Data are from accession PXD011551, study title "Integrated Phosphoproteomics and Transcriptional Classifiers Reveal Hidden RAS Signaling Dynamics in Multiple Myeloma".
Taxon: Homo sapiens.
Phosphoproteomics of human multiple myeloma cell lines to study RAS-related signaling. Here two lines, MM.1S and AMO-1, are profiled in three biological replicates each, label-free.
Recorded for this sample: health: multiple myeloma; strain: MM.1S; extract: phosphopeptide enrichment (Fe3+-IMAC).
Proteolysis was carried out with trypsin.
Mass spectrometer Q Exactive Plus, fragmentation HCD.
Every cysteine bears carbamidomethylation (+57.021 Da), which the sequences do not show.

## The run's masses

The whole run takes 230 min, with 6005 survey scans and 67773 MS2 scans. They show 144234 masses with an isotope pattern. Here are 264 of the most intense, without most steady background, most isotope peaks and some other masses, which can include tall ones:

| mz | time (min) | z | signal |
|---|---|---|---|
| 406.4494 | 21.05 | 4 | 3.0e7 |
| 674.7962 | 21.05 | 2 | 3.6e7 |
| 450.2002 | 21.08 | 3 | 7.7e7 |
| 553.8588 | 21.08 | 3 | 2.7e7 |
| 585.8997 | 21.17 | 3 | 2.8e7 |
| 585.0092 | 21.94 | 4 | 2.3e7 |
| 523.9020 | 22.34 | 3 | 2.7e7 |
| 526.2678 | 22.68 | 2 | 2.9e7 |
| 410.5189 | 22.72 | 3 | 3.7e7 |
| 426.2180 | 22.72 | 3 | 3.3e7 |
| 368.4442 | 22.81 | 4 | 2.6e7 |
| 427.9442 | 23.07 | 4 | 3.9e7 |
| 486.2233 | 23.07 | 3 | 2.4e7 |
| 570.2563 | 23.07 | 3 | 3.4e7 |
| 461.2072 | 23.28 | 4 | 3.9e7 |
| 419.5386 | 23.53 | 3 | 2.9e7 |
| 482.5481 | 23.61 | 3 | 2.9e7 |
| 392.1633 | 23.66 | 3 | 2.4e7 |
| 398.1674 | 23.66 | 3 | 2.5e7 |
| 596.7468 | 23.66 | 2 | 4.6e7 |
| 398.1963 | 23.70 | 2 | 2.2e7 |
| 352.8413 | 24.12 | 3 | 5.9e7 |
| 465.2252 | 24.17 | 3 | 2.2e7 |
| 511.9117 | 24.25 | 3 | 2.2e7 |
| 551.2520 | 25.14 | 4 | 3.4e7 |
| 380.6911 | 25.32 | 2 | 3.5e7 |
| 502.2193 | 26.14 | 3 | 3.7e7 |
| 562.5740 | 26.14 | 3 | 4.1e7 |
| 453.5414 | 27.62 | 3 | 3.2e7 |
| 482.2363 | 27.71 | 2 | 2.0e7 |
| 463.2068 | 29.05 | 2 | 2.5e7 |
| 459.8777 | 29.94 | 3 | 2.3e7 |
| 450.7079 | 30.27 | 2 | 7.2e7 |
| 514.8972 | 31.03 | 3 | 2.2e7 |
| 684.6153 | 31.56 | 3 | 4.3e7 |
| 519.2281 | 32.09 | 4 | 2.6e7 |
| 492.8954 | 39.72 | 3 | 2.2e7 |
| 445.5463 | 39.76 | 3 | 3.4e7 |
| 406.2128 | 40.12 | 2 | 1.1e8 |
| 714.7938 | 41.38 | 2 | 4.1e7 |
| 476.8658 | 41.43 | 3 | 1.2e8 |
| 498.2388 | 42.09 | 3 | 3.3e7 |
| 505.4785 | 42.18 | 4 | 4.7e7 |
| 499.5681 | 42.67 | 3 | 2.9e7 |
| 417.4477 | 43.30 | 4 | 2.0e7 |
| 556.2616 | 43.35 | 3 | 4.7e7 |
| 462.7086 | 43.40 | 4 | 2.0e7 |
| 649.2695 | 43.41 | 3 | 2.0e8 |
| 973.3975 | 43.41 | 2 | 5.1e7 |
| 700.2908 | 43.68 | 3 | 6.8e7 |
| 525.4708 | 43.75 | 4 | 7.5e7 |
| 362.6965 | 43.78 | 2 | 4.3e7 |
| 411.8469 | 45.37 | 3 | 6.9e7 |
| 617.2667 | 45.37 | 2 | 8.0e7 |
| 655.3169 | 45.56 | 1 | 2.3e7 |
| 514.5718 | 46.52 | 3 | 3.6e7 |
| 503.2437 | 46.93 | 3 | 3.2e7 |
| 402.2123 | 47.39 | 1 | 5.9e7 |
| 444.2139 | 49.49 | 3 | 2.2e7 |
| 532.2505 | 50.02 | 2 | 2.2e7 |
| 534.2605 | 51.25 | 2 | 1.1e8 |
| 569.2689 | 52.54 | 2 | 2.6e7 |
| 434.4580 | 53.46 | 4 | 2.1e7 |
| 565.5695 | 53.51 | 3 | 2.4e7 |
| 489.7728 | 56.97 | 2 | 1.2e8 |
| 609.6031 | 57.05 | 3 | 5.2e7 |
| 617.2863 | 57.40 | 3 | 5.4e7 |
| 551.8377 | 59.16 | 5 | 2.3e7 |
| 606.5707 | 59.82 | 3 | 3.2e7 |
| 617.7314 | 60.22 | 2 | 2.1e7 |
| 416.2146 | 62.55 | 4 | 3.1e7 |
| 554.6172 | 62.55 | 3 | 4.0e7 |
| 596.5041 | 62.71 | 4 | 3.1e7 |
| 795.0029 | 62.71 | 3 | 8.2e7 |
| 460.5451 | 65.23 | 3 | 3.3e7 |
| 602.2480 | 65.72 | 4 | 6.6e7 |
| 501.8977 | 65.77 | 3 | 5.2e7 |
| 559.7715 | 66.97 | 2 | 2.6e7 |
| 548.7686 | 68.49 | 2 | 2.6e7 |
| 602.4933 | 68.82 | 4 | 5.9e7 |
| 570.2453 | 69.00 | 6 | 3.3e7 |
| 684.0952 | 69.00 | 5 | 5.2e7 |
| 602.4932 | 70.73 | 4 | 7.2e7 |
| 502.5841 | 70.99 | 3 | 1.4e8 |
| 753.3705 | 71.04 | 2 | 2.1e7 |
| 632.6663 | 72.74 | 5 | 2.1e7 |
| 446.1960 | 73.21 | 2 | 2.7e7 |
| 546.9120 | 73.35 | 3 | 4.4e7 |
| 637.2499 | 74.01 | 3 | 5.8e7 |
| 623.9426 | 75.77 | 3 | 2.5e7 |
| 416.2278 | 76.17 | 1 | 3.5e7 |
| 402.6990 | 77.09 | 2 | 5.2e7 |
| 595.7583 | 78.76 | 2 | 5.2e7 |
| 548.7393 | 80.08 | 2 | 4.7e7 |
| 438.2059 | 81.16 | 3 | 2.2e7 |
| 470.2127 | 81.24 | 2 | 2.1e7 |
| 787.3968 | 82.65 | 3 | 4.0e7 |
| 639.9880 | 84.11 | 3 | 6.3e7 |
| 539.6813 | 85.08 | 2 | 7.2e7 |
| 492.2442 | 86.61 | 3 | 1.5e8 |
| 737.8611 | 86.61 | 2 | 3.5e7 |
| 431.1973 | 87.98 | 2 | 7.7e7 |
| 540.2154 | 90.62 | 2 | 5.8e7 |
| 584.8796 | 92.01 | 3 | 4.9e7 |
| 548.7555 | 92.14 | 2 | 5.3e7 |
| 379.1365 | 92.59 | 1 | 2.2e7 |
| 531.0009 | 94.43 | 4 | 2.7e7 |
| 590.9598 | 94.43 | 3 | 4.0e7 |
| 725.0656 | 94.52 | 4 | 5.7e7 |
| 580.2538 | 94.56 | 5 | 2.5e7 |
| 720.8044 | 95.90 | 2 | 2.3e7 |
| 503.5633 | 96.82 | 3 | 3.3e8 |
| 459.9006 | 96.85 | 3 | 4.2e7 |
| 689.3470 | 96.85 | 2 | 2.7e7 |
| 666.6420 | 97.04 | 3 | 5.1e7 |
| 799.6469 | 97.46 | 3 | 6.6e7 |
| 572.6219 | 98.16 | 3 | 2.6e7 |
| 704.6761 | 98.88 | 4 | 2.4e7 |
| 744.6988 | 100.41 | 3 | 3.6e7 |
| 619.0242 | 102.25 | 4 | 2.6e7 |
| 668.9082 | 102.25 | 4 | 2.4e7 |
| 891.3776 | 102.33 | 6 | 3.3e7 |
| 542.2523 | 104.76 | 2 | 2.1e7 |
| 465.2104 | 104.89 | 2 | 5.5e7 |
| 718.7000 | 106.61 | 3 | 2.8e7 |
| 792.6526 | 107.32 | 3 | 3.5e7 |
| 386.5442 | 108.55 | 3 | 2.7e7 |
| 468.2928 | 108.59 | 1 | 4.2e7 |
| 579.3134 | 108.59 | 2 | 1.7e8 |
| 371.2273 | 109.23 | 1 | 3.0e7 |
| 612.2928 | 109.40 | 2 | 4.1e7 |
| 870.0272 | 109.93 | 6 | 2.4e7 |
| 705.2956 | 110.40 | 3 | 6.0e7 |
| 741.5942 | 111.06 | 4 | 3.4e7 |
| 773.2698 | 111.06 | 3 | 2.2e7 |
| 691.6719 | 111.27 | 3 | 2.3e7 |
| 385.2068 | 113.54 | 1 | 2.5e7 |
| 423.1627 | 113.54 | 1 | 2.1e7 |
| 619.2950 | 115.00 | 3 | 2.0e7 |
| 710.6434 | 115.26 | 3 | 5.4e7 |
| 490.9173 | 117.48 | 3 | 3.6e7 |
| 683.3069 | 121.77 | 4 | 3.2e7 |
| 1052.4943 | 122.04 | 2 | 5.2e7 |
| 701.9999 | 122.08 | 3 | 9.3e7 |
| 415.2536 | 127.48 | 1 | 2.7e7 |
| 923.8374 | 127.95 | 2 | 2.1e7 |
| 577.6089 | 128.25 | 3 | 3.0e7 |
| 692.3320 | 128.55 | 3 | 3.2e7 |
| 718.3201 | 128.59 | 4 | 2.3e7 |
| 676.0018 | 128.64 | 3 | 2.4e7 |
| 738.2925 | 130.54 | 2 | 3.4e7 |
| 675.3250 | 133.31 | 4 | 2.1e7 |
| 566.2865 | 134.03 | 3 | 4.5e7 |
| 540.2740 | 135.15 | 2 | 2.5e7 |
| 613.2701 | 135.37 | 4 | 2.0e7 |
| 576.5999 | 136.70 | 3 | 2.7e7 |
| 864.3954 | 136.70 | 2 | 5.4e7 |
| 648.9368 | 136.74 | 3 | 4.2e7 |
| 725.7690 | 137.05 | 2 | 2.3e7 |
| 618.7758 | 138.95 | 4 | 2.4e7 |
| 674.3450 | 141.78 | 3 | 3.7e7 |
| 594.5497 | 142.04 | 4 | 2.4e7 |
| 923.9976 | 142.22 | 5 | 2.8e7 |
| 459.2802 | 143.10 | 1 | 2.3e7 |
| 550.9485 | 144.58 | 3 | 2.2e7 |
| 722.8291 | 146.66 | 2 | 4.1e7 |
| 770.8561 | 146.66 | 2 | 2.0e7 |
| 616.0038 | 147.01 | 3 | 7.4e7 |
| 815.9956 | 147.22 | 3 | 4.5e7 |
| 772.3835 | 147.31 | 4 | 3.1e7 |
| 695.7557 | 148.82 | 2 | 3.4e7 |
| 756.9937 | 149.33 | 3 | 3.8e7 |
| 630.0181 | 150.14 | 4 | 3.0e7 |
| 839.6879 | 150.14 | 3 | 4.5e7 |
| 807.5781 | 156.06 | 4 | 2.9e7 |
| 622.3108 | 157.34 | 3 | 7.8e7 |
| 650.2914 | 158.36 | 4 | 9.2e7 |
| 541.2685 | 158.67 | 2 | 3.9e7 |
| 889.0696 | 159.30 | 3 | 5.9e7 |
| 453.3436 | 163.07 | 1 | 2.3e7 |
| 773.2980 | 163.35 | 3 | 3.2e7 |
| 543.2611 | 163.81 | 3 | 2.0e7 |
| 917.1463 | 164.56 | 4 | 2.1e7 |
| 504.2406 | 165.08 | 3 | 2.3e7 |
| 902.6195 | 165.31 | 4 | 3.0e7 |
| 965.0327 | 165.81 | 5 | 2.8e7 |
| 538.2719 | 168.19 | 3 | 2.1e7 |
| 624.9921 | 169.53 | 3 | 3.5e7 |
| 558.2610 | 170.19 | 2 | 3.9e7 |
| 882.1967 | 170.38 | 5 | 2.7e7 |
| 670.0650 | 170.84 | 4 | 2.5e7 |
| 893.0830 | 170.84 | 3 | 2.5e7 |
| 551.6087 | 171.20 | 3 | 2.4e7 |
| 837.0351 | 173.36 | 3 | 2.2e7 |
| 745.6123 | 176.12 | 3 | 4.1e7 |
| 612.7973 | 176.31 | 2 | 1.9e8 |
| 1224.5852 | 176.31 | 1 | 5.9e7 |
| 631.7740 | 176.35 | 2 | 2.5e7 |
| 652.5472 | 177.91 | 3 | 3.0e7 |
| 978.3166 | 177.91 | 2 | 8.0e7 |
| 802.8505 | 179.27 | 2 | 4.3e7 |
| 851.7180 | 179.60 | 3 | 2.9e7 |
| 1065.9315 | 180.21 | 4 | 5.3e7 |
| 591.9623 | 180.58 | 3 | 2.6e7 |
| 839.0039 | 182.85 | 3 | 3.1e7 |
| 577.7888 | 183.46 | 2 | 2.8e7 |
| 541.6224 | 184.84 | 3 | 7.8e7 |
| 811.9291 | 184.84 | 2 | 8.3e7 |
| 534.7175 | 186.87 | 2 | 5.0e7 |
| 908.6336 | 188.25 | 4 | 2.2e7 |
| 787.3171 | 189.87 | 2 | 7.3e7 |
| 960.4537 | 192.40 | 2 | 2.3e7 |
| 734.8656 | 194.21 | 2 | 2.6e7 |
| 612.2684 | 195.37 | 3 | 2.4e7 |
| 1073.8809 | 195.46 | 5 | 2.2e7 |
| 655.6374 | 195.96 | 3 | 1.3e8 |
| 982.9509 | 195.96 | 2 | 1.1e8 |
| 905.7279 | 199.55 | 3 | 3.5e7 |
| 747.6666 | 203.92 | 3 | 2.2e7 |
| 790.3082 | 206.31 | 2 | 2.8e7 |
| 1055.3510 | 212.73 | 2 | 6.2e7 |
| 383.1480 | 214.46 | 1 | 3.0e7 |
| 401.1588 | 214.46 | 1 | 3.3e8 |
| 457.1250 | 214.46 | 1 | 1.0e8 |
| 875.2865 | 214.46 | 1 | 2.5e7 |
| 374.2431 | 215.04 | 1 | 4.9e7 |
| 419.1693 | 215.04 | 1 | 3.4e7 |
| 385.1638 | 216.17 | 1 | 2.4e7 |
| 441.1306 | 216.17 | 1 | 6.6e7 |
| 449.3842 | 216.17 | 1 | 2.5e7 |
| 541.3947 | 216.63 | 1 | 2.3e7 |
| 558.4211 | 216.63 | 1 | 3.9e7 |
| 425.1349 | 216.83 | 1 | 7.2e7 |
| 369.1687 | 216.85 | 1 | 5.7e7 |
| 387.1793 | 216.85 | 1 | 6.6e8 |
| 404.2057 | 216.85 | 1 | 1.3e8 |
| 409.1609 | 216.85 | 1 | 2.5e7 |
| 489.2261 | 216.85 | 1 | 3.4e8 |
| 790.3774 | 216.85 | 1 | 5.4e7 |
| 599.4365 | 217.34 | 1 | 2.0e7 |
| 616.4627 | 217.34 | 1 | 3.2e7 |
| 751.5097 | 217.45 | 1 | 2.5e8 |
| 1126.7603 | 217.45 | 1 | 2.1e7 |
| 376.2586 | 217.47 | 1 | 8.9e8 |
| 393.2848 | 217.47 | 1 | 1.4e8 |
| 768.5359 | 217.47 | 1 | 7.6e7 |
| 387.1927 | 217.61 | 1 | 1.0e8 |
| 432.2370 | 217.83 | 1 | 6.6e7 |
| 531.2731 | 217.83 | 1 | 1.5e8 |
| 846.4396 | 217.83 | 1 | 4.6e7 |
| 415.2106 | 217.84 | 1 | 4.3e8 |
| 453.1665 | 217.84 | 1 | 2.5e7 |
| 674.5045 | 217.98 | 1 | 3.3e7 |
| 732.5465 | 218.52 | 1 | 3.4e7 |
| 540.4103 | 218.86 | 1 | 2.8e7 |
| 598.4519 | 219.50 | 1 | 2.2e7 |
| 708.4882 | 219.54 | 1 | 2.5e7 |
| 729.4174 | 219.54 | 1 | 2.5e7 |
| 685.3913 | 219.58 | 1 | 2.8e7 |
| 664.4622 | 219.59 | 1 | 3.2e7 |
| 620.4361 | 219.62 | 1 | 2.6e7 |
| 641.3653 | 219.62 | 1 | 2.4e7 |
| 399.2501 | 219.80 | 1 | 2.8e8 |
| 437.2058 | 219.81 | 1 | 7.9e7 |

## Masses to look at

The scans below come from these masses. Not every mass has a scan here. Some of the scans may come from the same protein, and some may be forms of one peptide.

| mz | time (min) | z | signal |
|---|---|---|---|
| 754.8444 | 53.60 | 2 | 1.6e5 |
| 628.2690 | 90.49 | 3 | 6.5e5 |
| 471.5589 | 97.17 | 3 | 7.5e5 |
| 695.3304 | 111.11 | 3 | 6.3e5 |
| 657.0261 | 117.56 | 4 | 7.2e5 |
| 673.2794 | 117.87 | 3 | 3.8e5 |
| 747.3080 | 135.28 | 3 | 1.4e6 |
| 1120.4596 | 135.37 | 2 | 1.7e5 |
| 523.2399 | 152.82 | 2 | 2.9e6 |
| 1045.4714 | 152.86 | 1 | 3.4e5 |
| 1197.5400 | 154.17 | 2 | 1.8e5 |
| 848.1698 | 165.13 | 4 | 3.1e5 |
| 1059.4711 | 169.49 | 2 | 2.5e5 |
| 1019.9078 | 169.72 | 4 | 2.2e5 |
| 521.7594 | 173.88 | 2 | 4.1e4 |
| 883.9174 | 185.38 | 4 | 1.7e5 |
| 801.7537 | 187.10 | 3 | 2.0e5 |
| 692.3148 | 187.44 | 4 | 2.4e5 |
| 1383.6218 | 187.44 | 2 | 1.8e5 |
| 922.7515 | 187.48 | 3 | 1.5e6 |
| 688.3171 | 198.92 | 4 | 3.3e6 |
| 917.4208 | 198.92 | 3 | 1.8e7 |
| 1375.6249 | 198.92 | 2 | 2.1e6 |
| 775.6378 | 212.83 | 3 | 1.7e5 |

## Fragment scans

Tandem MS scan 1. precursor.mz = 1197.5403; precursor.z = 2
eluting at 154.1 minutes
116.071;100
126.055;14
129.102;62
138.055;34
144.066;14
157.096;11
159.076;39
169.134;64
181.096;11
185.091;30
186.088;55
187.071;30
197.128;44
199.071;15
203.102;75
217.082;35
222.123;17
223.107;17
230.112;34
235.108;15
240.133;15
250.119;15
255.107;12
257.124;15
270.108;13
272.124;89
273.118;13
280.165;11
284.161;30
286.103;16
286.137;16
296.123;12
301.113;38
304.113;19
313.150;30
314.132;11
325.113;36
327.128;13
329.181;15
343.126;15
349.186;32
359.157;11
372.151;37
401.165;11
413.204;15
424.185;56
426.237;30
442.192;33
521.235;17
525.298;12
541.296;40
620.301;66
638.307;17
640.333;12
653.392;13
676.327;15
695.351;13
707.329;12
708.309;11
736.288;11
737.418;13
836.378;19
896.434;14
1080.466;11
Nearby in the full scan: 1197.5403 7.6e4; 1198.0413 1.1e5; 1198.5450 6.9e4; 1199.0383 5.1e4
Possible peptides: {"VGDST[+79.9663]PVSEKPVSAAVDANASESP": 0.75, "VGDS[+79.9663]TPVSEKPVSAAVDANASESP": 0.05, "VGDSTPVS[+79.9663]EKPVSAAVDANASESP": 0.05}
Labelled peaks (best match): y1 at 116.071; a2 at 129.102; b2 at 157.096; y2-H2O at 185.091; y2 at 203.102; int SAA at 230.112; int NAS-H2O at 255.107; int ANA at 257.124; b3 at 272.124; int NAS at 273.118; int PVS at 284.161; int SES-H2O at 286.103; int AVD at 286.137; int DAN at 301.113; int SES at 304.113; y3-H2O at 314.132; int VSAA at 329.181; b4 at 359.157; int DANA at 372.151; y4-H2O at 401.165; int PVSE at 413.204; int PVSAA at 426.237; b5-H3PO4 at 442.192; int PVSEK at 541.296; b7-H3PO4 at 638.307; b7 at 736.288; b10 at 1080.466

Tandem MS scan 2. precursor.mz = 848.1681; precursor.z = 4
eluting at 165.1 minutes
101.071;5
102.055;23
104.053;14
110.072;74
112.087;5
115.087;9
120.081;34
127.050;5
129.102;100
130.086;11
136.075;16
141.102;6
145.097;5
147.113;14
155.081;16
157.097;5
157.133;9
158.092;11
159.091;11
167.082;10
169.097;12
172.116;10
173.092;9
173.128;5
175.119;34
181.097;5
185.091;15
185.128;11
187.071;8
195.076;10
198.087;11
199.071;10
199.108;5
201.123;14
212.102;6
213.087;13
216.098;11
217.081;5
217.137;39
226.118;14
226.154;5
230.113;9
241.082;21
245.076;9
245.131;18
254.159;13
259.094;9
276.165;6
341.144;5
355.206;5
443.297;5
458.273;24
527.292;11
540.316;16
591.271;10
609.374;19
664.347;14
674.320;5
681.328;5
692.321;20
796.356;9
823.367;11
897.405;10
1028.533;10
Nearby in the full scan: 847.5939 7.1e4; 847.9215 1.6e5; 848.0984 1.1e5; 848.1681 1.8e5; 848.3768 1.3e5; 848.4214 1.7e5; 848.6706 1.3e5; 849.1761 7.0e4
Possible peptides: {"RPTPNDDTLDEGVGLVHSNIATEHIPS[+79.9663]PAKK isolated at M+1": 0.80}
Labelled peaks: immonium E at 102.055; immonium H at 110.072; immonium R-NH3 at 112.087; y1-H2O at 129.102; y1-NH3 at 130.086; y1 at 147.113; b2 at 254.159; b3 at 355.206; y4 at 443.297; y6-H3PO4 at 609.374; b6 at 681.328; b7 at 796.356; b8 at 897.405

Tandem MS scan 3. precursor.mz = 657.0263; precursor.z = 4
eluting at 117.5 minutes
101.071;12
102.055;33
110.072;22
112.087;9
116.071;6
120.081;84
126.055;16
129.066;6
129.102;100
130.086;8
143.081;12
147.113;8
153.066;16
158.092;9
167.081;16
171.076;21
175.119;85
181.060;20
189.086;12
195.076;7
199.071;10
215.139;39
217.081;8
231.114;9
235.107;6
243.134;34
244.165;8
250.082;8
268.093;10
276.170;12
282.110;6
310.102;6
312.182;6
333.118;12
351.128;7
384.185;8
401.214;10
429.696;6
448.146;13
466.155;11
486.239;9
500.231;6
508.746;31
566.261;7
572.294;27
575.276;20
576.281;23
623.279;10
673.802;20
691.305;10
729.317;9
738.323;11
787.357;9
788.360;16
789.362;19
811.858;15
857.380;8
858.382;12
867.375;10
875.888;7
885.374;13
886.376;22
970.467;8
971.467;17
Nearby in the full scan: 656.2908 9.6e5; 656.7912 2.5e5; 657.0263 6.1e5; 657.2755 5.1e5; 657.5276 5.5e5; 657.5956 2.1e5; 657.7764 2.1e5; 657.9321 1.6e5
Possible peptides: {"ESS[+79.9663]TDFKQFETNDQCRPYHR": 0.55, "ESST[+79.9663]DFKQFETNDQCRPYHR": 0.30, "ES[+79.9663]STDFKQFETNDQCRPYHR": 0.15}
Labelled peaks (best match): immonium Q at 101.071; a1 at 102.055; immonium H at 110.072; immonium R-NH3 at 112.087; immonium F at 120.081; y1-NH3 at 158.092; y1 at 175.119; a2 at 189.086; b2-H2O at 199.071; b2 at 217.081; y2 at 312.182; y7-NH3 2+ at 500.231; y7 2+ at 508.746; y8 2+ at 566.261; y4 at 572.294; y9 2+ at 623.279; y10 2+ at 673.802; y11-H2O 2+ at 729.317; y11 2+ at 738.323; y12 2+ at 811.858; y13-NH3 2+ at 867.375; y13 2+ at 875.888

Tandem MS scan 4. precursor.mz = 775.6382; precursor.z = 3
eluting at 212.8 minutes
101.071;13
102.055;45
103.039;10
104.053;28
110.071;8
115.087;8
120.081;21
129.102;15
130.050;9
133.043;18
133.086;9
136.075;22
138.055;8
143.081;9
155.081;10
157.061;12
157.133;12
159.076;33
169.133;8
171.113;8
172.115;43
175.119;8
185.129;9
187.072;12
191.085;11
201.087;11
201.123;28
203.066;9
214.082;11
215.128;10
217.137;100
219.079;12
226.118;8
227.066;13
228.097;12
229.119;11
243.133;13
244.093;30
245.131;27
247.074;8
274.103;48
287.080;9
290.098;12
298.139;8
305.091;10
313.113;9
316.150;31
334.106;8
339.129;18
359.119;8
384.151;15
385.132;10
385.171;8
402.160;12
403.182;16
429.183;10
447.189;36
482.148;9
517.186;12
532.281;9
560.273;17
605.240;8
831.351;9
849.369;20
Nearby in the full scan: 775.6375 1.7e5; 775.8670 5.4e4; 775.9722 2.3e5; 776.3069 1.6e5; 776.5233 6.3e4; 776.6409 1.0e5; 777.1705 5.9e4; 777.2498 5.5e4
Possible peptides: {"MISDISSDIEALGCSMDQDS[+79.9663]A": 0.85}
Labelled peaks: immonium Q at 101.071; immonium E at 102.055; immonium M at 104.053; immonium C(cam) at 133.043; y2-H3PO4 at 159.076; a2 at 217.137; b2 at 245.131; y3-H3PO4 at 274.103; int GCS-H2O at 287.080; int SSD at 290.098; int ISD-H2O at 298.139; int GCS at 305.091; int ISD at 316.150; int SMD at 334.106; int DQD at 359.119; y4-H3PO4 at 402.160; int SDIS at 403.182; b4-H2O at 429.183; b4 at 447.189; y5-H3PO4 at 517.186; a5 at 532.281; b5 at 560.273; b8-H2O at 831.351; b8 at 849.369

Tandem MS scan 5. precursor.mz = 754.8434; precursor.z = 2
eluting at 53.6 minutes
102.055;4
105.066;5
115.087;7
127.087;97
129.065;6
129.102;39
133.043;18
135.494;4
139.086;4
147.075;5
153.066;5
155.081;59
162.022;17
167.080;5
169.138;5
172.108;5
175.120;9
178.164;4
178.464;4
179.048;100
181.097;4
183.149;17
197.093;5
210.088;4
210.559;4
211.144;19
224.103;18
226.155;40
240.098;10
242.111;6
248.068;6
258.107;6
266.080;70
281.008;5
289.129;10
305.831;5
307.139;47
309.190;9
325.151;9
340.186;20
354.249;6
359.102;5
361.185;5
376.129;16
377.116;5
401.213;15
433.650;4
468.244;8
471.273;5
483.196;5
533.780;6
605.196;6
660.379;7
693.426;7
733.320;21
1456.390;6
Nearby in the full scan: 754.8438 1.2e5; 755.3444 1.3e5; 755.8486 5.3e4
Possible peptides: {"GPST[+79.9663]PKKPLEQSC": 0.90, "GPS[+79.9663]TPKKPLEQSC": 0.10}
Labelled peaks (best match): immonium E at 102.055; a2 at 127.087; immonium C(cam) at 133.043; b2 at 155.081; y1 at 179.048; int PL-CO at 183.149; int PL at 211.144; b3-H2O at 224.103; int PK at 226.155; int EQ-H2O at 240.098; b3 at 242.111; y2-H2O at 248.068; int EQ at 258.107; y2 at 266.080; b4-H3PO4 at 325.151; int PLE at 340.186; int PKK at 354.249; y3-H2O at 376.129; y3-NH3 at 377.116; int PLEQ at 468.244; int PKKPLE at 693.426; y6 at 733.320

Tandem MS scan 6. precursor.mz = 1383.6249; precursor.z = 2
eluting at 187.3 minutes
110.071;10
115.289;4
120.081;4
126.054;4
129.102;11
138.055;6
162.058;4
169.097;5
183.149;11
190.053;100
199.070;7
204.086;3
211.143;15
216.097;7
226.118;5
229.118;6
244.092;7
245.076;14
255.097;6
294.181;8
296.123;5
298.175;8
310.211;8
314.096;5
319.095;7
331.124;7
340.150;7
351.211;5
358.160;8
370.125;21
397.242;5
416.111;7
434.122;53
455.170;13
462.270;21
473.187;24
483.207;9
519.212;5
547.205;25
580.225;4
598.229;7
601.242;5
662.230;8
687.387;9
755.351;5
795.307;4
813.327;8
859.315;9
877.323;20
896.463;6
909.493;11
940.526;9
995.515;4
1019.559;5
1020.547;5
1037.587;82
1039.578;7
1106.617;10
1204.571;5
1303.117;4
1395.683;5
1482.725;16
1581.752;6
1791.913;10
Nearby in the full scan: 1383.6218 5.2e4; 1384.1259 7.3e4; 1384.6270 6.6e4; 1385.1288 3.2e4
Possible peptides: {"[+42.0106]-M[+15.9949]EDLDQSPLVSSSDS[+79.9663]PPRPQPAFK": 0.98}
Labelled peaks: immonium F at 120.081; y1-H2O at 129.102; a1 at 162.058; int PA at 169.097; int PL-CO at 183.149; b1 at 190.053; int PL at 211.143; int QS at 216.097; int PQ at 226.118; int DL at 229.118; int DQ at 244.092; int ED at 245.076; b2-CH4SO at 255.097; y2 at 294.181; int SPL at 298.175; int PLV at 310.211; b2 at 319.095; int DQS at 331.124; int EDL-H2O at 340.150; int PPR at 351.211; int EDL at 358.160; b3-CH4SO at 370.125; int SPLV at 397.242; b3-H2O at 416.111; b3 at 434.122; y4 at 462.270; int EDLD at 473.187; b4-CH4SO at 483.207; a4 at 519.212; b4 at 547.205; b5 at 662.230; y6 at 687.387; b7-CH4SO at 813.327; b7-H2O at 859.315; b7 at 877.323; y17-H3PO4 2+ at 896.463; y8 at 940.526; y9 at 1037.587; y10-H3PO4 at 1106.617; y14-H3PO4 at 1482.725

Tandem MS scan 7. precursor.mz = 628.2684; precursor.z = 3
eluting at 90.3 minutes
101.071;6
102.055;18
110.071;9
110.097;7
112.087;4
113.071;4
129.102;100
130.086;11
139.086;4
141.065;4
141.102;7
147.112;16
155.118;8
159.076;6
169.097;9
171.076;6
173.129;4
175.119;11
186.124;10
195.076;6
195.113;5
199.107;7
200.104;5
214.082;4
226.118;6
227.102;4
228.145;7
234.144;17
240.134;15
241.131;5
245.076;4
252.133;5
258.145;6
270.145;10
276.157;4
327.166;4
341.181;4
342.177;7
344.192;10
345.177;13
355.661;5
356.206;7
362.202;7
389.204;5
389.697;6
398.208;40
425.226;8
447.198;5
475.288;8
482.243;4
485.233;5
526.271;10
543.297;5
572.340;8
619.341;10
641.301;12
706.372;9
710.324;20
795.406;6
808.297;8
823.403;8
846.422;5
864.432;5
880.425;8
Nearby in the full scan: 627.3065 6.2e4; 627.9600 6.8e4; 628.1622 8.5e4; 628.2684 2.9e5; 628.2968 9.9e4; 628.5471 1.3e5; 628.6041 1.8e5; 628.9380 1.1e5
Possible peptides: {"RAQS[+79.9663]TDS[+79.9663]LGTSGSLQSK": 0.75, "RAQST[+79.9663]DS[+79.9663]LGTSGSLQSK": 0.15}
Labelled peaks (best match): immonium Q at 101.071; immonium R-NH3 at 112.087; y1-H2O at 129.102; y1-NH3 at 130.086; y1 at 147.112; b2 at 228.145; y2 at 234.144; int GSL-H2O at 240.134; int GSL at 258.145; y3-H2O at 344.192; y3-NH3 at 345.177; b3 at 356.206; y3 at 362.202; b4-H3PO4 at 425.226; y4 at 475.288; b5-H3PO4 at 526.271; y6 at 619.341; b6-H3PO4 at 641.301; y7 at 706.372; b7-H3PO4 at 808.297; y9-H2O at 846.422; y9 at 864.432

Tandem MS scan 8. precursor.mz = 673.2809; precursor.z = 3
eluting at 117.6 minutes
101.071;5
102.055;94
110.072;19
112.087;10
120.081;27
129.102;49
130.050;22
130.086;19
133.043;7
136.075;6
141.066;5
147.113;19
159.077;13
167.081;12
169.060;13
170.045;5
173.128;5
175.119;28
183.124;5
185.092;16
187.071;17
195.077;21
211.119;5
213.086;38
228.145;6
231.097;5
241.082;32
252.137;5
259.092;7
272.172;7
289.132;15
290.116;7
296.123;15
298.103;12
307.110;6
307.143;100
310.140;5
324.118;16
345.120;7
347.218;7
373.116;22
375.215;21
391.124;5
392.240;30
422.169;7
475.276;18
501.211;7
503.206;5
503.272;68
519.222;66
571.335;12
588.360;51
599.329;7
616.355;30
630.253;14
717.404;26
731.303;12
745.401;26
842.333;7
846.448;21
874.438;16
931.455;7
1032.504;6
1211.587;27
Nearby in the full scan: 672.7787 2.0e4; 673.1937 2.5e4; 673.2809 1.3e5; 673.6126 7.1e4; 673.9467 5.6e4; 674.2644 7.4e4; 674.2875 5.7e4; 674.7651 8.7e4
Possible peptides: {"RAFQLEEGEET[+79.9663]EPDCK": 0.99}
Labelled peaks: immonium Q at 101.071; immonium E at 102.055; immonium R-NH3 at 112.087; immonium F at 120.081; y1-H2O at 129.102; y1-NH3 at 130.086; immonium C(cam) at 133.043; y1 at 147.113; b2-NH3 at 211.119; b2 at 228.145; b4 2+ at 252.137; y2-H2O at 289.132; y2-NH3 at 290.116; y2 at 307.143; a3 at 347.218; int PDC at 373.116; b3 at 375.215; y3 at 422.169; a4 at 475.276; y4-H2O at 501.211; b4 at 503.272; y4 at 519.222; a5 at 588.360; b5-NH3 at 599.329; b5 at 616.355; y5-H2O at 630.253; a6 at 717.404; y6-H3PO4 at 731.303; b6 at 745.401; a7 at 846.448; b7 at 874.438; b8 at 931.455

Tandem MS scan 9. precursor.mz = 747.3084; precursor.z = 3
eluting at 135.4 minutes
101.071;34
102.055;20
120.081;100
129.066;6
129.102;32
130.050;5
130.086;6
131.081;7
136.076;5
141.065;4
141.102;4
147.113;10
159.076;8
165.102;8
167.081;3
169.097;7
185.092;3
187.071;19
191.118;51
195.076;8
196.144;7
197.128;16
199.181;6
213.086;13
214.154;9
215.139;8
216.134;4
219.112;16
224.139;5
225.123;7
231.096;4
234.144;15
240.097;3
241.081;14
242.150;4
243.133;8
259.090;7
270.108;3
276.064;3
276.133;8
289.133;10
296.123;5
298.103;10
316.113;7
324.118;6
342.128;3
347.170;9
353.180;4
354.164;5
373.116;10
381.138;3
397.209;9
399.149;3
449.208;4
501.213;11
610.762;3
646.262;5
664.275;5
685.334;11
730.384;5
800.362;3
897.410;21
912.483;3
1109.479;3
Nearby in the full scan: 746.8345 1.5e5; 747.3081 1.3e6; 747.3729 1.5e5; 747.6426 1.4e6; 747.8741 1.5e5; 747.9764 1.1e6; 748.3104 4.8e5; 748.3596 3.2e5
Possible peptides: {"AFQLEEGEET[+79.9663]EPDCKYSK": 0.99}
Labelled peaks: immonium Q at 101.071; immonium E at 102.055; immonium F at 120.081; y1-H2O at 129.102; y1-NH3 at 130.086; immonium Y at 136.076; y1 at 147.113; int EG-CO at 159.076; int PD-CO at 185.092; int EG at 187.071; a2 at 191.118; int PD at 213.086; int QL-CO at 214.154; int LE-CO at 215.139; y2-H2O at 216.134; b2 at 219.112; int LE-H2O at 225.123; int EE-CO at 231.096; y2 at 234.144; int EE-H2O at 241.081; int QL at 242.150; int LE at 243.133; int EE at 259.090; int DC at 276.064; int FQ at 276.133; int CK at 289.133; int EEG-H2O at 298.103; int EEG at 316.113; int EPD-H2O at 324.118; int EPD at 342.128; b3 at 347.170; int PDC at 373.116; y3 at 397.209; y7 2+ at 449.208; int PDCK at 501.213; int PDCKY at 664.275; y5 at 685.334; y6 at 800.362; y7 at 897.410; y9-H3PO4 at 1109.479

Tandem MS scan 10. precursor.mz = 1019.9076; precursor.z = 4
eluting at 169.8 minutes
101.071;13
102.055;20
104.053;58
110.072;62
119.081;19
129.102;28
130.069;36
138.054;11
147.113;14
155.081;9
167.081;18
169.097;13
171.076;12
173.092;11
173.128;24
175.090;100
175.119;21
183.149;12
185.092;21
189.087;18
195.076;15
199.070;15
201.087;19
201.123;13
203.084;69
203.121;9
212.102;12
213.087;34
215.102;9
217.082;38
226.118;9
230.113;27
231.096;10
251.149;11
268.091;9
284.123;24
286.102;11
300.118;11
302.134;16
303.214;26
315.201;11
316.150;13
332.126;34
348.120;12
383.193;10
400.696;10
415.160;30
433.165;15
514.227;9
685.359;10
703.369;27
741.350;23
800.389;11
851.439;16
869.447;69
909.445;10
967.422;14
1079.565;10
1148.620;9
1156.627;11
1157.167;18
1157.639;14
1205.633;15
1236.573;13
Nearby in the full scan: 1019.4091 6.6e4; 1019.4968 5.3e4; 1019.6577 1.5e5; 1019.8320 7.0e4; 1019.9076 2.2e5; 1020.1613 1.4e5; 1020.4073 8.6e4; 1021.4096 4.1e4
Possible peptides: {"TDTDSSMERVSPSTCCSEN[+0.9840]NQEDCDLANSGPLQNEK": 0.10, "TDTDSSMERVSPSTCCSENN[+0.9840]QEDCDLANSGPLQNEK": 0.10, "TDTDSSMERVSPSTCCSENNQEDCDLAN[+0.9840]SGPLQNEK": 0.10, "TDTDSSMERVSPSTCCSENNQEDCDLANSGPLQN[+0.9840]EK": 0.05}
Labelled peaks (best match): immonium Q at 101.071; immonium E at 102.055; immonium M at 104.053; y1-H2O at 129.102; y2-NH3 2+ at 130.069; y1 at 147.113; a2 at 189.087; b2-H2O at 199.070; b2 at 217.082; b3-H2O at 300.118; b4 at 433.165

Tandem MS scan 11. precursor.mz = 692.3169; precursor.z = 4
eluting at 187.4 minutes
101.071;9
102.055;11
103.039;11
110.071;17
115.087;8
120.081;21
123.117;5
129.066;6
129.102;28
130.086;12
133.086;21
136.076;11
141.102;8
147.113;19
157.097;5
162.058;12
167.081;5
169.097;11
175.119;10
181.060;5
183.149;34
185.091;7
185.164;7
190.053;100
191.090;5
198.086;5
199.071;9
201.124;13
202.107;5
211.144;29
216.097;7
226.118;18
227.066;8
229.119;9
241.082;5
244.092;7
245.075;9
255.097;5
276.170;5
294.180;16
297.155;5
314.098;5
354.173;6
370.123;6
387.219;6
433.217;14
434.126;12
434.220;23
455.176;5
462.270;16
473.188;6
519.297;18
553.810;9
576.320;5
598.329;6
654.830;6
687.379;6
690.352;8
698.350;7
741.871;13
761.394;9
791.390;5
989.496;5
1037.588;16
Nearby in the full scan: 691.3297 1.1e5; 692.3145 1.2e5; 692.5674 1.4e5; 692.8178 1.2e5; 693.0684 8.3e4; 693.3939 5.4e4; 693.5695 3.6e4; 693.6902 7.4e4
Same neutral mass as scan 6, in a different charge state and at about the same time. Recurring here: that scan's b1, b3, y2, y4, y6 and y9.
Possible peptides: {"[+42.0106]-M[+15.9949]EDLDQSPLVSSSDS[+79.9663]PPRPQPAFK": 0.90, "[+42.0106]-M[+15.9949]EDLDQSPLVSSS[+79.9663]DSPPRPQPAFK": 0.05}
Labelled peaks (best match): immonium Q at 101.071; immonium E at 102.055; immonium F at 120.081; y1-H2O at 129.102; y1-NH3 at 130.086; y1 at 147.113; a1 at 162.058; b1 at 190.053; b2-CH4SO at 255.097; y2-H2O at 276.170; y2 at 294.180; int QPA at 297.155; b3-CH4SO at 370.123; b3 at 434.126; y4 at 462.270; int EDLD at 473.188; y9 2+ at 519.297; y10-H3PO4 2+ at 553.810; int PPRPQ at 576.320; y6 at 687.379; y13-H3PO4 2+ at 698.350; y14-H3PO4 2+ at 741.871; y9 at 1037.588

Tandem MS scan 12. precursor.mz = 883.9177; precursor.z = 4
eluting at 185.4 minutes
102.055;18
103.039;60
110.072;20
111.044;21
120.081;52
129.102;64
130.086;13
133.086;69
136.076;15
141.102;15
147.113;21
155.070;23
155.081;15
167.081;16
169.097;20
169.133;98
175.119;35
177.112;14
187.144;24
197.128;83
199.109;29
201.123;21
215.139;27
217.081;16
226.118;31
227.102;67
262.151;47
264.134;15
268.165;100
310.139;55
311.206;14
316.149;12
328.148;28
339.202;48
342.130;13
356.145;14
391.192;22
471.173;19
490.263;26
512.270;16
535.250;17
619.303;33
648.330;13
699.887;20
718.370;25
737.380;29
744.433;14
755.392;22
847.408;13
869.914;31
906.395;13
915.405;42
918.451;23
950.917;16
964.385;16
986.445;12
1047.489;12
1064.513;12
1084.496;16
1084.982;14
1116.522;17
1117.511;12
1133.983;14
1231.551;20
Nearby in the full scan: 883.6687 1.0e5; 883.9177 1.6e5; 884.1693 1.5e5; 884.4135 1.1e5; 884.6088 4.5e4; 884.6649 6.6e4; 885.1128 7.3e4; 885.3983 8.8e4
Possible peptides: {"LTVDTPGAPETLAPVAAPEEDKDS[+79.9663]EAEVEVESR isolated at M+1": 0.99}
Labelled peaks: immonium E at 102.055; y1 at 175.119; a2 at 187.144; b2-H2O at 197.128; b2 at 215.139; int PGA at 226.118; y2 at 262.151; int APV at 268.165; int PET-H2O at 310.139; int TVD at 316.149; int PET at 328.148; int APVA at 339.202; int PEE at 356.145; y3 at 391.192; int PEED at 471.173; y4 at 490.263; b5-H2O at 512.270; y5 at 619.303; y6 at 718.370; b8-H2O at 737.380; b8 at 755.392; y7 at 847.408; y16-H3PO4 2+ at 915.405; y8 at 918.451; y17-H3PO4 2+ at 950.917; y16 2+ at 964.385; y18-H3PO4 2+ at 986.445; y9 at 1047.489; b11-H2O at 1064.513; y20-H3PO4 2+ at 1084.496; y10-H3PO4 at 1116.522; y11-H3PO4 at 1231.551

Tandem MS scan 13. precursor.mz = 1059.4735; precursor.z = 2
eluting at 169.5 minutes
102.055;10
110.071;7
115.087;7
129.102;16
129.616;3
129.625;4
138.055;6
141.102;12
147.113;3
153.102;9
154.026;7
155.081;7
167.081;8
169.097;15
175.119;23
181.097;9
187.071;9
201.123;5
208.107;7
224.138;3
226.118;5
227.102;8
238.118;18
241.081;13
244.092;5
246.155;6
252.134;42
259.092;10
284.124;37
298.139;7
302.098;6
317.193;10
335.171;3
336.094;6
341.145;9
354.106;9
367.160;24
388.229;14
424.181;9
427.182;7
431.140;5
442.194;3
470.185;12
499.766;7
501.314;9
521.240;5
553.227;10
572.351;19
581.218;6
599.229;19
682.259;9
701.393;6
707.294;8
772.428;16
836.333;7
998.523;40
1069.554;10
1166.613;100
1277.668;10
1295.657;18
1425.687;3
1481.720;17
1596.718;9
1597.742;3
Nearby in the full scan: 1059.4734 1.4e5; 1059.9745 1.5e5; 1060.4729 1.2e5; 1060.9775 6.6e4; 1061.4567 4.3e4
Possible peptides: {"ATT[+79.9663]PADGEEPAPEAEALAAAR": 0.65, "AT[+79.9663]TPADGEEPAPEAEALAAAR": 0.30}
Labelled peaks (best match): immonium E at 102.055; int PA-CO at 141.102; b2-H2O at 155.081; int PA at 169.097; y1 at 175.119; int AD at 187.071; int EP at 227.102; int EE-H2O at 241.081; int ADG at 244.092; y2 at 246.155; int EE at 259.092; int PAD at 284.124; int EPA at 298.139; int DGE at 302.098; y3 at 317.193; b3-H2O at 336.094; int PADG at 341.145; b3 at 354.106; y4 at 388.229; int EEPA at 427.182; int DGEE at 431.140; int PADGE at 470.185; y10 2+ at 499.766; y5 at 501.314; y6 at 572.351; int PADGEE at 599.229; y7 at 701.393; y8 at 772.428; y10 at 998.523; y11 at 1069.554; y12 at 1166.613; y13 at 1295.657; y15 at 1481.720

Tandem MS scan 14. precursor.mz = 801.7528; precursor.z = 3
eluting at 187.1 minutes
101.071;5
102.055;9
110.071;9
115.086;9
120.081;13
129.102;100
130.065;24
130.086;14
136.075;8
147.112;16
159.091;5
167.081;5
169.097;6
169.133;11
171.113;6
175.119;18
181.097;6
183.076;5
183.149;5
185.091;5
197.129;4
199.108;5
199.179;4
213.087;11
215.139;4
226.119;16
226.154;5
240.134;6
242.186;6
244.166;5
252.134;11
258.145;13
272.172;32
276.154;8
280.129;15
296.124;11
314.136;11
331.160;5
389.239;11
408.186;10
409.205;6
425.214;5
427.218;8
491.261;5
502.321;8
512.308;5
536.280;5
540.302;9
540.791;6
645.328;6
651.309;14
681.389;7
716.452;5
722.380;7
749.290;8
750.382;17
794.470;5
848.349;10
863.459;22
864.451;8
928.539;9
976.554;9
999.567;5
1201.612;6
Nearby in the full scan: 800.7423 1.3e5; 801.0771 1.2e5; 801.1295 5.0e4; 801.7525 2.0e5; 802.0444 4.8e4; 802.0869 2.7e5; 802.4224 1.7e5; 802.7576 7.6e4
Possible peptides: {"[+42.0106]-GT[+79.9663]PQKDVIIKSDAPDTLLLEK": 0.99}
Labelled peaks: immonium Q at 101.071; immonium E at 102.055; y1-H2O at 129.102; y1-NH3 at 130.086; y1 at 147.112; b2-H3PO4 at 183.076; y2-H2O at 258.145; y2 at 276.154; b3-H3PO4 at 280.129; int PDT-H2O at 296.124; int PDT at 314.136; int KSD at 331.160; y3 at 389.239; b4-H3PO4 at 408.186; int PDTL at 427.218; y4 at 502.321; b5-H3PO4 at 536.280; int PDTLL at 540.302; b11 2+ at 645.328; b6-H3PO4 at 651.309; int PQKDVI at 681.389; y6 at 716.452; b6 at 749.290; b7-H3PO4 at 750.382; b7 at 848.349; b8-H3PO4 at 863.459; y8 at 928.539; b9-H3PO4 at 976.554; y9 at 999.567; y11 at 1201.612

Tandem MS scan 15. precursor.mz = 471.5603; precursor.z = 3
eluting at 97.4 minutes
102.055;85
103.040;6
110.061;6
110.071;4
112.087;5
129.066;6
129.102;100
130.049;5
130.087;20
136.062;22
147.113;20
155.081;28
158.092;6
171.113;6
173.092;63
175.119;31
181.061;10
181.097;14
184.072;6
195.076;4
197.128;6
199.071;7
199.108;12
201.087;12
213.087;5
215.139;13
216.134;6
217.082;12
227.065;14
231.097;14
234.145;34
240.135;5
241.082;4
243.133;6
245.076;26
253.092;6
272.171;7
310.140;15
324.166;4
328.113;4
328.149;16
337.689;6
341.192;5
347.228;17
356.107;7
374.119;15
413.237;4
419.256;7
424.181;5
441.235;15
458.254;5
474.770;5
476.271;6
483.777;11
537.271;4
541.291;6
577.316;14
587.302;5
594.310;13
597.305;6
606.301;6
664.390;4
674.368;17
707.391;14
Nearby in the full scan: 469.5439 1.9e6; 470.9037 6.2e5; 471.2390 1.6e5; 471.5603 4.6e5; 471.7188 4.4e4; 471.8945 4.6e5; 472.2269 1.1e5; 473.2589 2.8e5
Possible peptides: {"NS[+79.9663]SEKLPTELSK": 0.50, "NSS[+79.9663]EKLPTELSK": 0.50}
Labelled peaks (best match): immonium E at 102.055; y1-H2O at 129.102; y1-NH3 at 130.087; y1 at 147.113; b2-H3PO4 at 184.072; y2-H2O at 216.134; y2 at 234.145; y6 2+ at 337.689; y3 at 347.228; y4 at 476.271; y5 at 577.316; y6 at 674.368

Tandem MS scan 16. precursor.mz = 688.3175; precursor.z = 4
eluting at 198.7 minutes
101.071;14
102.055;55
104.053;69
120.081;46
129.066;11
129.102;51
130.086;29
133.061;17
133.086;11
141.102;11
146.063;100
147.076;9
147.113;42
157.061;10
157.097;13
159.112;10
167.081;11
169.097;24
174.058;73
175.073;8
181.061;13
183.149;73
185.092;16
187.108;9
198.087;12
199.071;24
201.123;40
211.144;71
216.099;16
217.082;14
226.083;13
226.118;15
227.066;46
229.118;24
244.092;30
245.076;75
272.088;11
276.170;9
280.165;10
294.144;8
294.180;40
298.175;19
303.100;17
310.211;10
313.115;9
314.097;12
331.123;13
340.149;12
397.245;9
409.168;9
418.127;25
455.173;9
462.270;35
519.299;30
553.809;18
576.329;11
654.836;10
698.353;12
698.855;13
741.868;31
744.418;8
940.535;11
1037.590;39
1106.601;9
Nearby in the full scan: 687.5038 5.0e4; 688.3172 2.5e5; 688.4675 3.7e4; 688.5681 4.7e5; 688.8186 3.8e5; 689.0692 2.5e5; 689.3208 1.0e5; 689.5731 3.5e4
Against scan 6, the neutral mass is about 15.99 Da lighter. Shared peaks include that scan's y2, y4, y8 and y9. Shifted by that mass: that scan's b1 to 174.058, b2 to 303.100, b3 to 418.127.
Possible peptides: {"[+42.0106]-MEDLDQSPLVSSSDS[+79.9663]PPRPQPAFK": 0.98}
Labelled peaks: immonium Q at 101.071; immonium E at 102.055; immonium M at 104.053; immonium F at 120.081; y1-H2O at 129.102; y1-NH3 at 130.086; int PA-CO at 141.102; a1 at 146.063; y1 at 147.113; int SP-CO at 157.097; int VS-CO at 159.112; int SP-H2O at 167.081; int PA at 169.097; b1 at 174.058; int PL-CO at 183.149; int SP at 185.092; int VS at 187.108; int QS-H2O at 198.087; int DL-CO at 201.123; int PL at 211.144; int QS at 216.099; int ED-CO at 217.082; int PQ at 226.118; int ED-H2O at 227.066; int DL at 229.118; int DQ at 244.092; int ED at 245.076; y2-H2O at 276.170; int SPL-H2O at 280.165; y2 at 294.180; int SPL at 298.175; b2 at 303.100; int PLV at 310.211; int DQS-H2O at 313.115; int DQS at 331.123; int SPLV at 397.245; b3 at 418.127; y4 at 462.270; y9 2+ at 519.299; y10-H3PO4 2+ at 553.809; y12-H3PO4 2+ at 654.836; y13-H3PO4 2+ at 698.353; y13-H3PO4 2+ 13C at 698.855; y14-H3PO4 2+ at 741.868; y8 at 940.535; y9 at 1037.590; y10-H3PO4 at 1106.601

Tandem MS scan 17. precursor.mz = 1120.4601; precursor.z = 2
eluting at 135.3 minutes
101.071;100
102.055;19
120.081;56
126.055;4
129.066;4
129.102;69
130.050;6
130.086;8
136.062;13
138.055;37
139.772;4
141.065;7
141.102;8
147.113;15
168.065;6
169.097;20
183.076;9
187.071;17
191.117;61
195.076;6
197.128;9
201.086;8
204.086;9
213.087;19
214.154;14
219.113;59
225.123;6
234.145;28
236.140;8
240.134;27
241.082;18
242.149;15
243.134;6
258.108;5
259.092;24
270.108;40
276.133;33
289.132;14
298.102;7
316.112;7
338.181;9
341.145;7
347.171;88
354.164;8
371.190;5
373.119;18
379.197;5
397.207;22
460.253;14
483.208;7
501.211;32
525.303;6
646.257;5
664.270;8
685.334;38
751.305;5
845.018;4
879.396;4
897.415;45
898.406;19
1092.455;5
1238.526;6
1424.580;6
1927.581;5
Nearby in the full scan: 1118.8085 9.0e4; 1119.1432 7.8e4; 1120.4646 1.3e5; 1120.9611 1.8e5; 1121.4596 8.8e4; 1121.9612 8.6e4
Same neutral mass as scan 9, in a different charge state and at about the same time. Recurring here: that scan's b2, b3, y1, y2, y3, y5 and y7.
Possible peptides: {"AFQLEEGEET[+79.9663]EPDCKYSK": 0.99}
Labelled peaks: immonium Q at 101.071; immonium E at 102.055; immonium F at 120.081; y1-H2O at 129.102; y1-NH3 at 130.086; y1 at 147.113; a2 at 191.117; b2 at 219.113; y2 at 234.145; int EEG-H2O at 298.102; int EEG at 316.112; b3 at 347.171; int QLE at 371.190; int PDC at 373.119; y3-H2O at 379.197; y3 at 397.207; b4 at 460.253; int PDCK at 501.211; y4 at 525.303; y5 at 685.334; int PDCKYS at 751.305; y7-H2O at 879.396; y7 at 897.415; y10-H3PO4 at 1238.526

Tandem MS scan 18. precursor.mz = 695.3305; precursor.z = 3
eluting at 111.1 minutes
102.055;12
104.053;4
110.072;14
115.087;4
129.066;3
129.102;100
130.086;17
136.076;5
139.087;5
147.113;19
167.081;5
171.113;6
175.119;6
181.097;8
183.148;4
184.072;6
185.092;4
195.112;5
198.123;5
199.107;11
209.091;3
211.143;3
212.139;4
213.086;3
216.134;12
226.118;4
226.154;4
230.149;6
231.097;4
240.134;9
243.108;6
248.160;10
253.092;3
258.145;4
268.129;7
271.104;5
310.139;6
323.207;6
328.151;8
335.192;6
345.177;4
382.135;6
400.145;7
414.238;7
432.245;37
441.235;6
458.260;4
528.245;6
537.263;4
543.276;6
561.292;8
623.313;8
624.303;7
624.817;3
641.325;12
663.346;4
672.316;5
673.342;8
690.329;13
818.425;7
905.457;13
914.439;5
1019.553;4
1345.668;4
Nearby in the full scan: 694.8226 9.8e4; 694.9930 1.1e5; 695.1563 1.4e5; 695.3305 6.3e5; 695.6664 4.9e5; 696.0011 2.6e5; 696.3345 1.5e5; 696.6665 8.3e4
Possible peptides: {"NS[+79.9663]SEKLPTELSKEEPSTK": 0.80, "NSS[+79.9663]EKLPTELSKEEPSTK": 0.20}
Labelled peaks (best match): immonium E at 102.055; y1-H2O at 129.102; y1-NH3 at 130.086; y1 at 147.113; b2-H3PO4 at 184.072; y2-H2O at 230.149; y2 at 248.160; b3-H3PO4 at 271.104; int PTE-H2O at 310.139; int PTE at 328.151; y3 at 335.192; int SEK at 345.177; b4-H3PO4 at 400.145; y4-H2O at 414.238; y4 at 432.245; int LPTE at 441.235; int SEKL at 458.260; b5-H3PO4 at 528.245; y5-H2O at 543.276; y5 at 561.292; y11 2+ at 624.817; b6-H3PO4 at 641.325; y6-H2O at 672.316; y12 2+ at 673.342; y6 at 690.329; y7 at 818.425; y8 at 905.457; y12 at 1345.668

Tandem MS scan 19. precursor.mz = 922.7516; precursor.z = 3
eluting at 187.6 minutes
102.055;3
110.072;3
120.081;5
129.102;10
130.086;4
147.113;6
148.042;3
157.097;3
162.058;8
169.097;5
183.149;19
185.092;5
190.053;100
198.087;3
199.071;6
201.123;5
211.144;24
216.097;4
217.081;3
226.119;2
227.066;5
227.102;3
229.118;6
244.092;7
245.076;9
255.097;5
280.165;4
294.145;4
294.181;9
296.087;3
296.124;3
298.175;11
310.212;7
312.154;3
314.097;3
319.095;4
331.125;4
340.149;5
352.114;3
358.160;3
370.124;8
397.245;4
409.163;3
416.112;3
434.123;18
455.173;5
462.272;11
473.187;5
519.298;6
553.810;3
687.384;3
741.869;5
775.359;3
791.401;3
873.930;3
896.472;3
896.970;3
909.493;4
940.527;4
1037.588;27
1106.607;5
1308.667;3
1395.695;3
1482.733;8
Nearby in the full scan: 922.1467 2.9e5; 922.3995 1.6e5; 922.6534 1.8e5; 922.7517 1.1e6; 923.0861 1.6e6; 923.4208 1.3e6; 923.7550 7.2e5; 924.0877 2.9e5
Same neutral mass as scan 6, at another charge and at about the same time. The peaks in common include that scan's b1, b2, b3, y2, y4, y6, y8 and y9.
Possible peptides: {"[+42.0106]-M[+15.9949]EDLDQSPLVSSSDS[+79.9663]PPRPQPAFK": 0.98}
Labelled peaks: immonium E at 102.055; immonium F at 120.081; y1-H2O at 129.102; y1-NH3 at 130.086; y1 at 147.113; int SP-CO at 157.097; a1 at 162.058; int PA at 169.097; int PL-CO at 183.149; int SP at 185.092; b1 at 190.053; int QS-H2O at 198.087; int DL-CO at 201.123; int PL at 211.144; int QS at 216.097; int ED-CO at 217.081; int PQ at 226.119; int ED-H2O at 227.066; int DL at 229.118; int DQ at 244.092; int ED at 245.076; b2-CH4SO at 255.097; int SPL-H2O at 280.165; y2 at 294.181; int SPL at 298.175; int PLV at 310.212; b2 at 319.095; int DQS at 331.125; int EDL-H2O at 340.149; int EDL at 358.160; b3-CH4SO at 370.124; int SPLV at 397.245; b3-H2O at 416.112; b3 at 434.123; y4 at 462.272; int EDLD at 473.187; y9 2+ at 519.298; y10-H3PO4 2+ at 553.810; y6 at 687.384; y14-H3PO4 2+ at 741.869; y15-H3PO4 2+ at 791.401; y17-H3PO4 2+ at 896.472; y17-H3PO4 2+ 13C at 896.970; y8 at 940.527; y9 at 1037.588; y10-H3PO4 at 1106.607; y12-H3PO4 at 1308.667; y13-H3PO4 at 1395.695; y14-H3PO4 at 1482.733

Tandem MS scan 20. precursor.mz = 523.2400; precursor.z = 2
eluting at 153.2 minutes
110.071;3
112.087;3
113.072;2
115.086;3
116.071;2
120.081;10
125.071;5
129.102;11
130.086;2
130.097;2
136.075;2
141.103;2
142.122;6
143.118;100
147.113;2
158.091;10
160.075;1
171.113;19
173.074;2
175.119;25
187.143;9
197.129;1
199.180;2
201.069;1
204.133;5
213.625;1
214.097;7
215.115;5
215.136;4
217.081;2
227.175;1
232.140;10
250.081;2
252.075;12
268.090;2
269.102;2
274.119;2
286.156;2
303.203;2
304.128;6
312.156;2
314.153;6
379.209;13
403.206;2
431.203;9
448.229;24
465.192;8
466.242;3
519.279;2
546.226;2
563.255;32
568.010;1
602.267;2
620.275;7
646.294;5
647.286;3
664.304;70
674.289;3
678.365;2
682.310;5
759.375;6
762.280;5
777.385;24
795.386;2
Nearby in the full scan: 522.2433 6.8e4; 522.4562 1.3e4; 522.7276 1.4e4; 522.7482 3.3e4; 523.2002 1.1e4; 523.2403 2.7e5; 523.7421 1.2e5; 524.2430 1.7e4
Possible peptides: {"GIITDS[+79.9663]FGR": 0.90, "GIIT[+79.9663]DSFGR": 0.10}
Labelled peaks (best match): immonium R-NH3 at 112.087; immonium F at 120.081; a2 at 143.118; y1-NH3 at 158.091; b2 at 171.113; y1 at 175.119; int II-CO at 199.180; y2-NH3 at 215.115; int TD at 217.081; int II at 227.175; y2 at 232.140; y3 at 379.209; y4-H3PO4 at 448.229; y5-H3PO4 at 563.255; y6-H3PO4 at 664.304; y6 at 762.280; y7-H3PO4 at 777.385

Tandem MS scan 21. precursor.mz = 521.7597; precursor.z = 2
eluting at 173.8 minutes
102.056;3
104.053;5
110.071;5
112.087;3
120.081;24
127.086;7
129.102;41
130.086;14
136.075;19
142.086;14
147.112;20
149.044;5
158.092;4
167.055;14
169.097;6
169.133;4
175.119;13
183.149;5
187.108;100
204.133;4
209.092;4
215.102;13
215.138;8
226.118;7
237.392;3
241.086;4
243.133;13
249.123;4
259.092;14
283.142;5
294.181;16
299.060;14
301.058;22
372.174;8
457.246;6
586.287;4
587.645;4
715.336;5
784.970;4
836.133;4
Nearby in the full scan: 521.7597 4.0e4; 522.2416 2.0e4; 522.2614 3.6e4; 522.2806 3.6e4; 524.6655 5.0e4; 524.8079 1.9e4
Possible peptides: {"DVIEEYFK": 0.98}
Labelled peaks: immonium E at 102.056; immonium F at 120.081; y1-H2O at 129.102; y1-NH3 at 130.086; immonium Y at 136.075; y1 at 147.112; a2 at 187.108; b2 at 215.102; int IE-CO at 215.138; int IE at 243.133; int EE at 259.092; y2 at 294.181; int IEE at 372.174; y3 at 457.246; y4 at 586.287; y5 at 715.336

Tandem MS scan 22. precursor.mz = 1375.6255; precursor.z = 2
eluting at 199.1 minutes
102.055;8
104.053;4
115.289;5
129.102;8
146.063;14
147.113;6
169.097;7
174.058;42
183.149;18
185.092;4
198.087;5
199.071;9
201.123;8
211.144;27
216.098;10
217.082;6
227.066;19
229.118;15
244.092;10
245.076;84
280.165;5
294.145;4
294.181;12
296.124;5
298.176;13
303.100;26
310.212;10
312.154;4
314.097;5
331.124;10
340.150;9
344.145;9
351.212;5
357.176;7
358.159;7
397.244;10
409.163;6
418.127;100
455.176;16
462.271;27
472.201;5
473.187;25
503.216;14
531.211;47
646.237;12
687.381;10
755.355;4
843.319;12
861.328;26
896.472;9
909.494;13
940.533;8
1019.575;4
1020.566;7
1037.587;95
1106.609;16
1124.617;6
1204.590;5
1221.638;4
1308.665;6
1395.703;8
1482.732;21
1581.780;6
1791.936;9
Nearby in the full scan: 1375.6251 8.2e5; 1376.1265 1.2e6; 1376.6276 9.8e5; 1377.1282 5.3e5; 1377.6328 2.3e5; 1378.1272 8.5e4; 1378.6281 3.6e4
Same neutral mass as scan 16, in a different charge state and at about the same time. Recurring here: that scan's b1, b2, b3, y1, y2, y4, y8 and y9.
Possible peptides: {"[+42.0106]-MEDLDQSPLVSSSDS[+79.9663]PPRPQPAFK": 0.98}
Labelled peaks: immonium E at 102.055; immonium M at 104.053; y1-H2O at 129.102; a1 at 146.063; y1 at 147.113; int PA at 169.097; b1 at 174.058; int PL-CO at 183.149; int SP at 185.092; int QS-H2O at 198.087; int DL-CO at 201.123; int PL at 211.144; int QS at 216.098; int ED-CO at 217.082; int ED-H2O at 227.066; int DL at 229.118; int DQ at 244.092; int ED at 245.076; int SPL-H2O at 280.165; y2 at 294.181; int SPL at 298.176; b2 at 303.100; int PLV at 310.212; int DQS at 331.124; int EDL-H2O at 340.150; int DLD at 344.145; int PPR at 351.212; int LDQ at 357.176; int EDL at 358.159; int SPLV at 397.244; b3 at 418.127; y4 at 462.271; int DLDQ at 472.201; int EDLD at 473.187; a4 at 503.216; b4 at 531.211; b5 at 646.237; y6 at 687.381; b7-H2O at 843.319; b7 at 861.328; y17-H3PO4 2+ at 896.472; y8 at 940.533; y9-NH3 at 1020.566; y9 at 1037.587; y10-H3PO4 at 1106.609; y10 at 1204.590; y11-H3PO4 at 1221.638; y12-H3PO4 at 1308.665; y13-H3PO4 at 1395.703; y14-H3PO4 at 1482.732; y17-H3PO4 at 1791.936

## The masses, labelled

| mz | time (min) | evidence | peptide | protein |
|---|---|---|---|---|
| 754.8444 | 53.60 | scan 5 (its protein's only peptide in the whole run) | GPST[+79.9663]PKKPLEQSC (site uncertain) | USP15 (rests on one peptide) |
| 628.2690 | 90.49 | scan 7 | RAQS[+79.9663]TDS[+79.9663]LGTSGSLQSK (site uncertain) | RABEP1 |
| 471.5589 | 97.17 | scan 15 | NS[+79.9663]SEKLPTELSK (site uncertain) | COIL |
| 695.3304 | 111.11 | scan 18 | NS[+79.9663]SEKLPTELSKEEPSTK (site uncertain) | COIL |
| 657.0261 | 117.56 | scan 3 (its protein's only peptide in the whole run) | ESS[+79.9663]TDFKQFETNDQCRPYHR (site uncertain) | SLC26A2 (rests on one peptide) |
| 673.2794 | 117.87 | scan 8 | RAFQLEEGEET[+79.9663]EPDCK | COIL |
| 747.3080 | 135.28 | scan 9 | AFQLEEGEET[+79.9663]EPDCKYSK | COIL |
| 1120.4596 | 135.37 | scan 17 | AFQLEEGEET[+79.9663]EPDCKYSK | COIL |
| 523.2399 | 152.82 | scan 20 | GIITDS[+79.9663]FGR (site uncertain) | CCM2 (or a close relative) |
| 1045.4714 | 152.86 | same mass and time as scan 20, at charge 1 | GIITDS[+79.9663]FGR (site uncertain) | CCM2 (or a close relative) |
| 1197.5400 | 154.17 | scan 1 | VGDST[+79.9663]PVSEKPVSAAVDANASESP (site uncertain) | GORASP2 |
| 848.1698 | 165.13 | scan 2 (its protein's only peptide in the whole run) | RPTPNDDTLDEGVGLVHSNIATEHIPS[+79.9663]PAKK isolated at M+1 (uncertain) | HMGCS1, if the peptide is right (rests on one peptide) |
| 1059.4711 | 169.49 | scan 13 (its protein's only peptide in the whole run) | ATT[+79.9663]PADGEEPAPEAEALAAAR (site uncertain) | TP53RK (rests on one peptide) |
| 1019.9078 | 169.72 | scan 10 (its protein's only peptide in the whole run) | TDTDSSMERVSPSTCCSEN[+0.9840]NQEDCDLANSGPLQNEK (only a guess) | N4BP2, if the peptide is right (rests on one peptide) |
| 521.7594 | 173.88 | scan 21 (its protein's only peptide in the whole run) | DVIEEYFK | RPS12 (rests on one peptide) |
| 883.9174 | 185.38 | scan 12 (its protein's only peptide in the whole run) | LTVDTPGAPETLAPVAAPEEDKDS[+79.9663]EAEVEVESR isolated at M+1 | SKI (rests on one peptide) |
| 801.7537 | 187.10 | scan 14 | [+42.0106]-GT[+79.9663]PQKDVIIKSDAPDTLLLEK | RABGGTB |
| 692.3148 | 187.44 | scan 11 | [+42.0106]-M[+15.9949]EDLDQSPLVSSSDS[+79.9663]PPRPQPAFK (site uncertain) | RTN4 |
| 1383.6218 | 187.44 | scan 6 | [+42.0106]-M[+15.9949]EDLDQSPLVSSSDS[+79.9663]PPRPQPAFK | RTN4 |
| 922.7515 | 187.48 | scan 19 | [+42.0106]-M[+15.9949]EDLDQSPLVSSSDS[+79.9663]PPRPQPAFK | RTN4 |
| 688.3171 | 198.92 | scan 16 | [+42.0106]-MEDLDQSPLVSSSDS[+79.9663]PPRPQPAFK | RTN4 |
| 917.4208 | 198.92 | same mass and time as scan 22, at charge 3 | [+42.0106]-MEDLDQSPLVSSSDS[+79.9663]PPRPQPAFK | RTN4 |
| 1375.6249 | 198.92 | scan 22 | [+42.0106]-MEDLDQSPLVSSSDS[+79.9663]PPRPQPAFK | RTN4 |
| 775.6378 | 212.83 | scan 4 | MISDISSDIEALGCSMDQDS[+79.9663]A | CCM2 |

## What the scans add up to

- Scans 4 and 20: 2 peptides of Cerebral cavernous malformations 2 protein (CCM2, Q9BSQ5). These scans cover residues 379-387 and 424-444 of its 444 residues. 1 of the peptides could also come from a close relative.
- Scans 8, 9, 15, 17 and 18: 4 peptides of Coilin (COIL, P38432). These scans cover residues 112-130 and 270-287 of its 576 residues.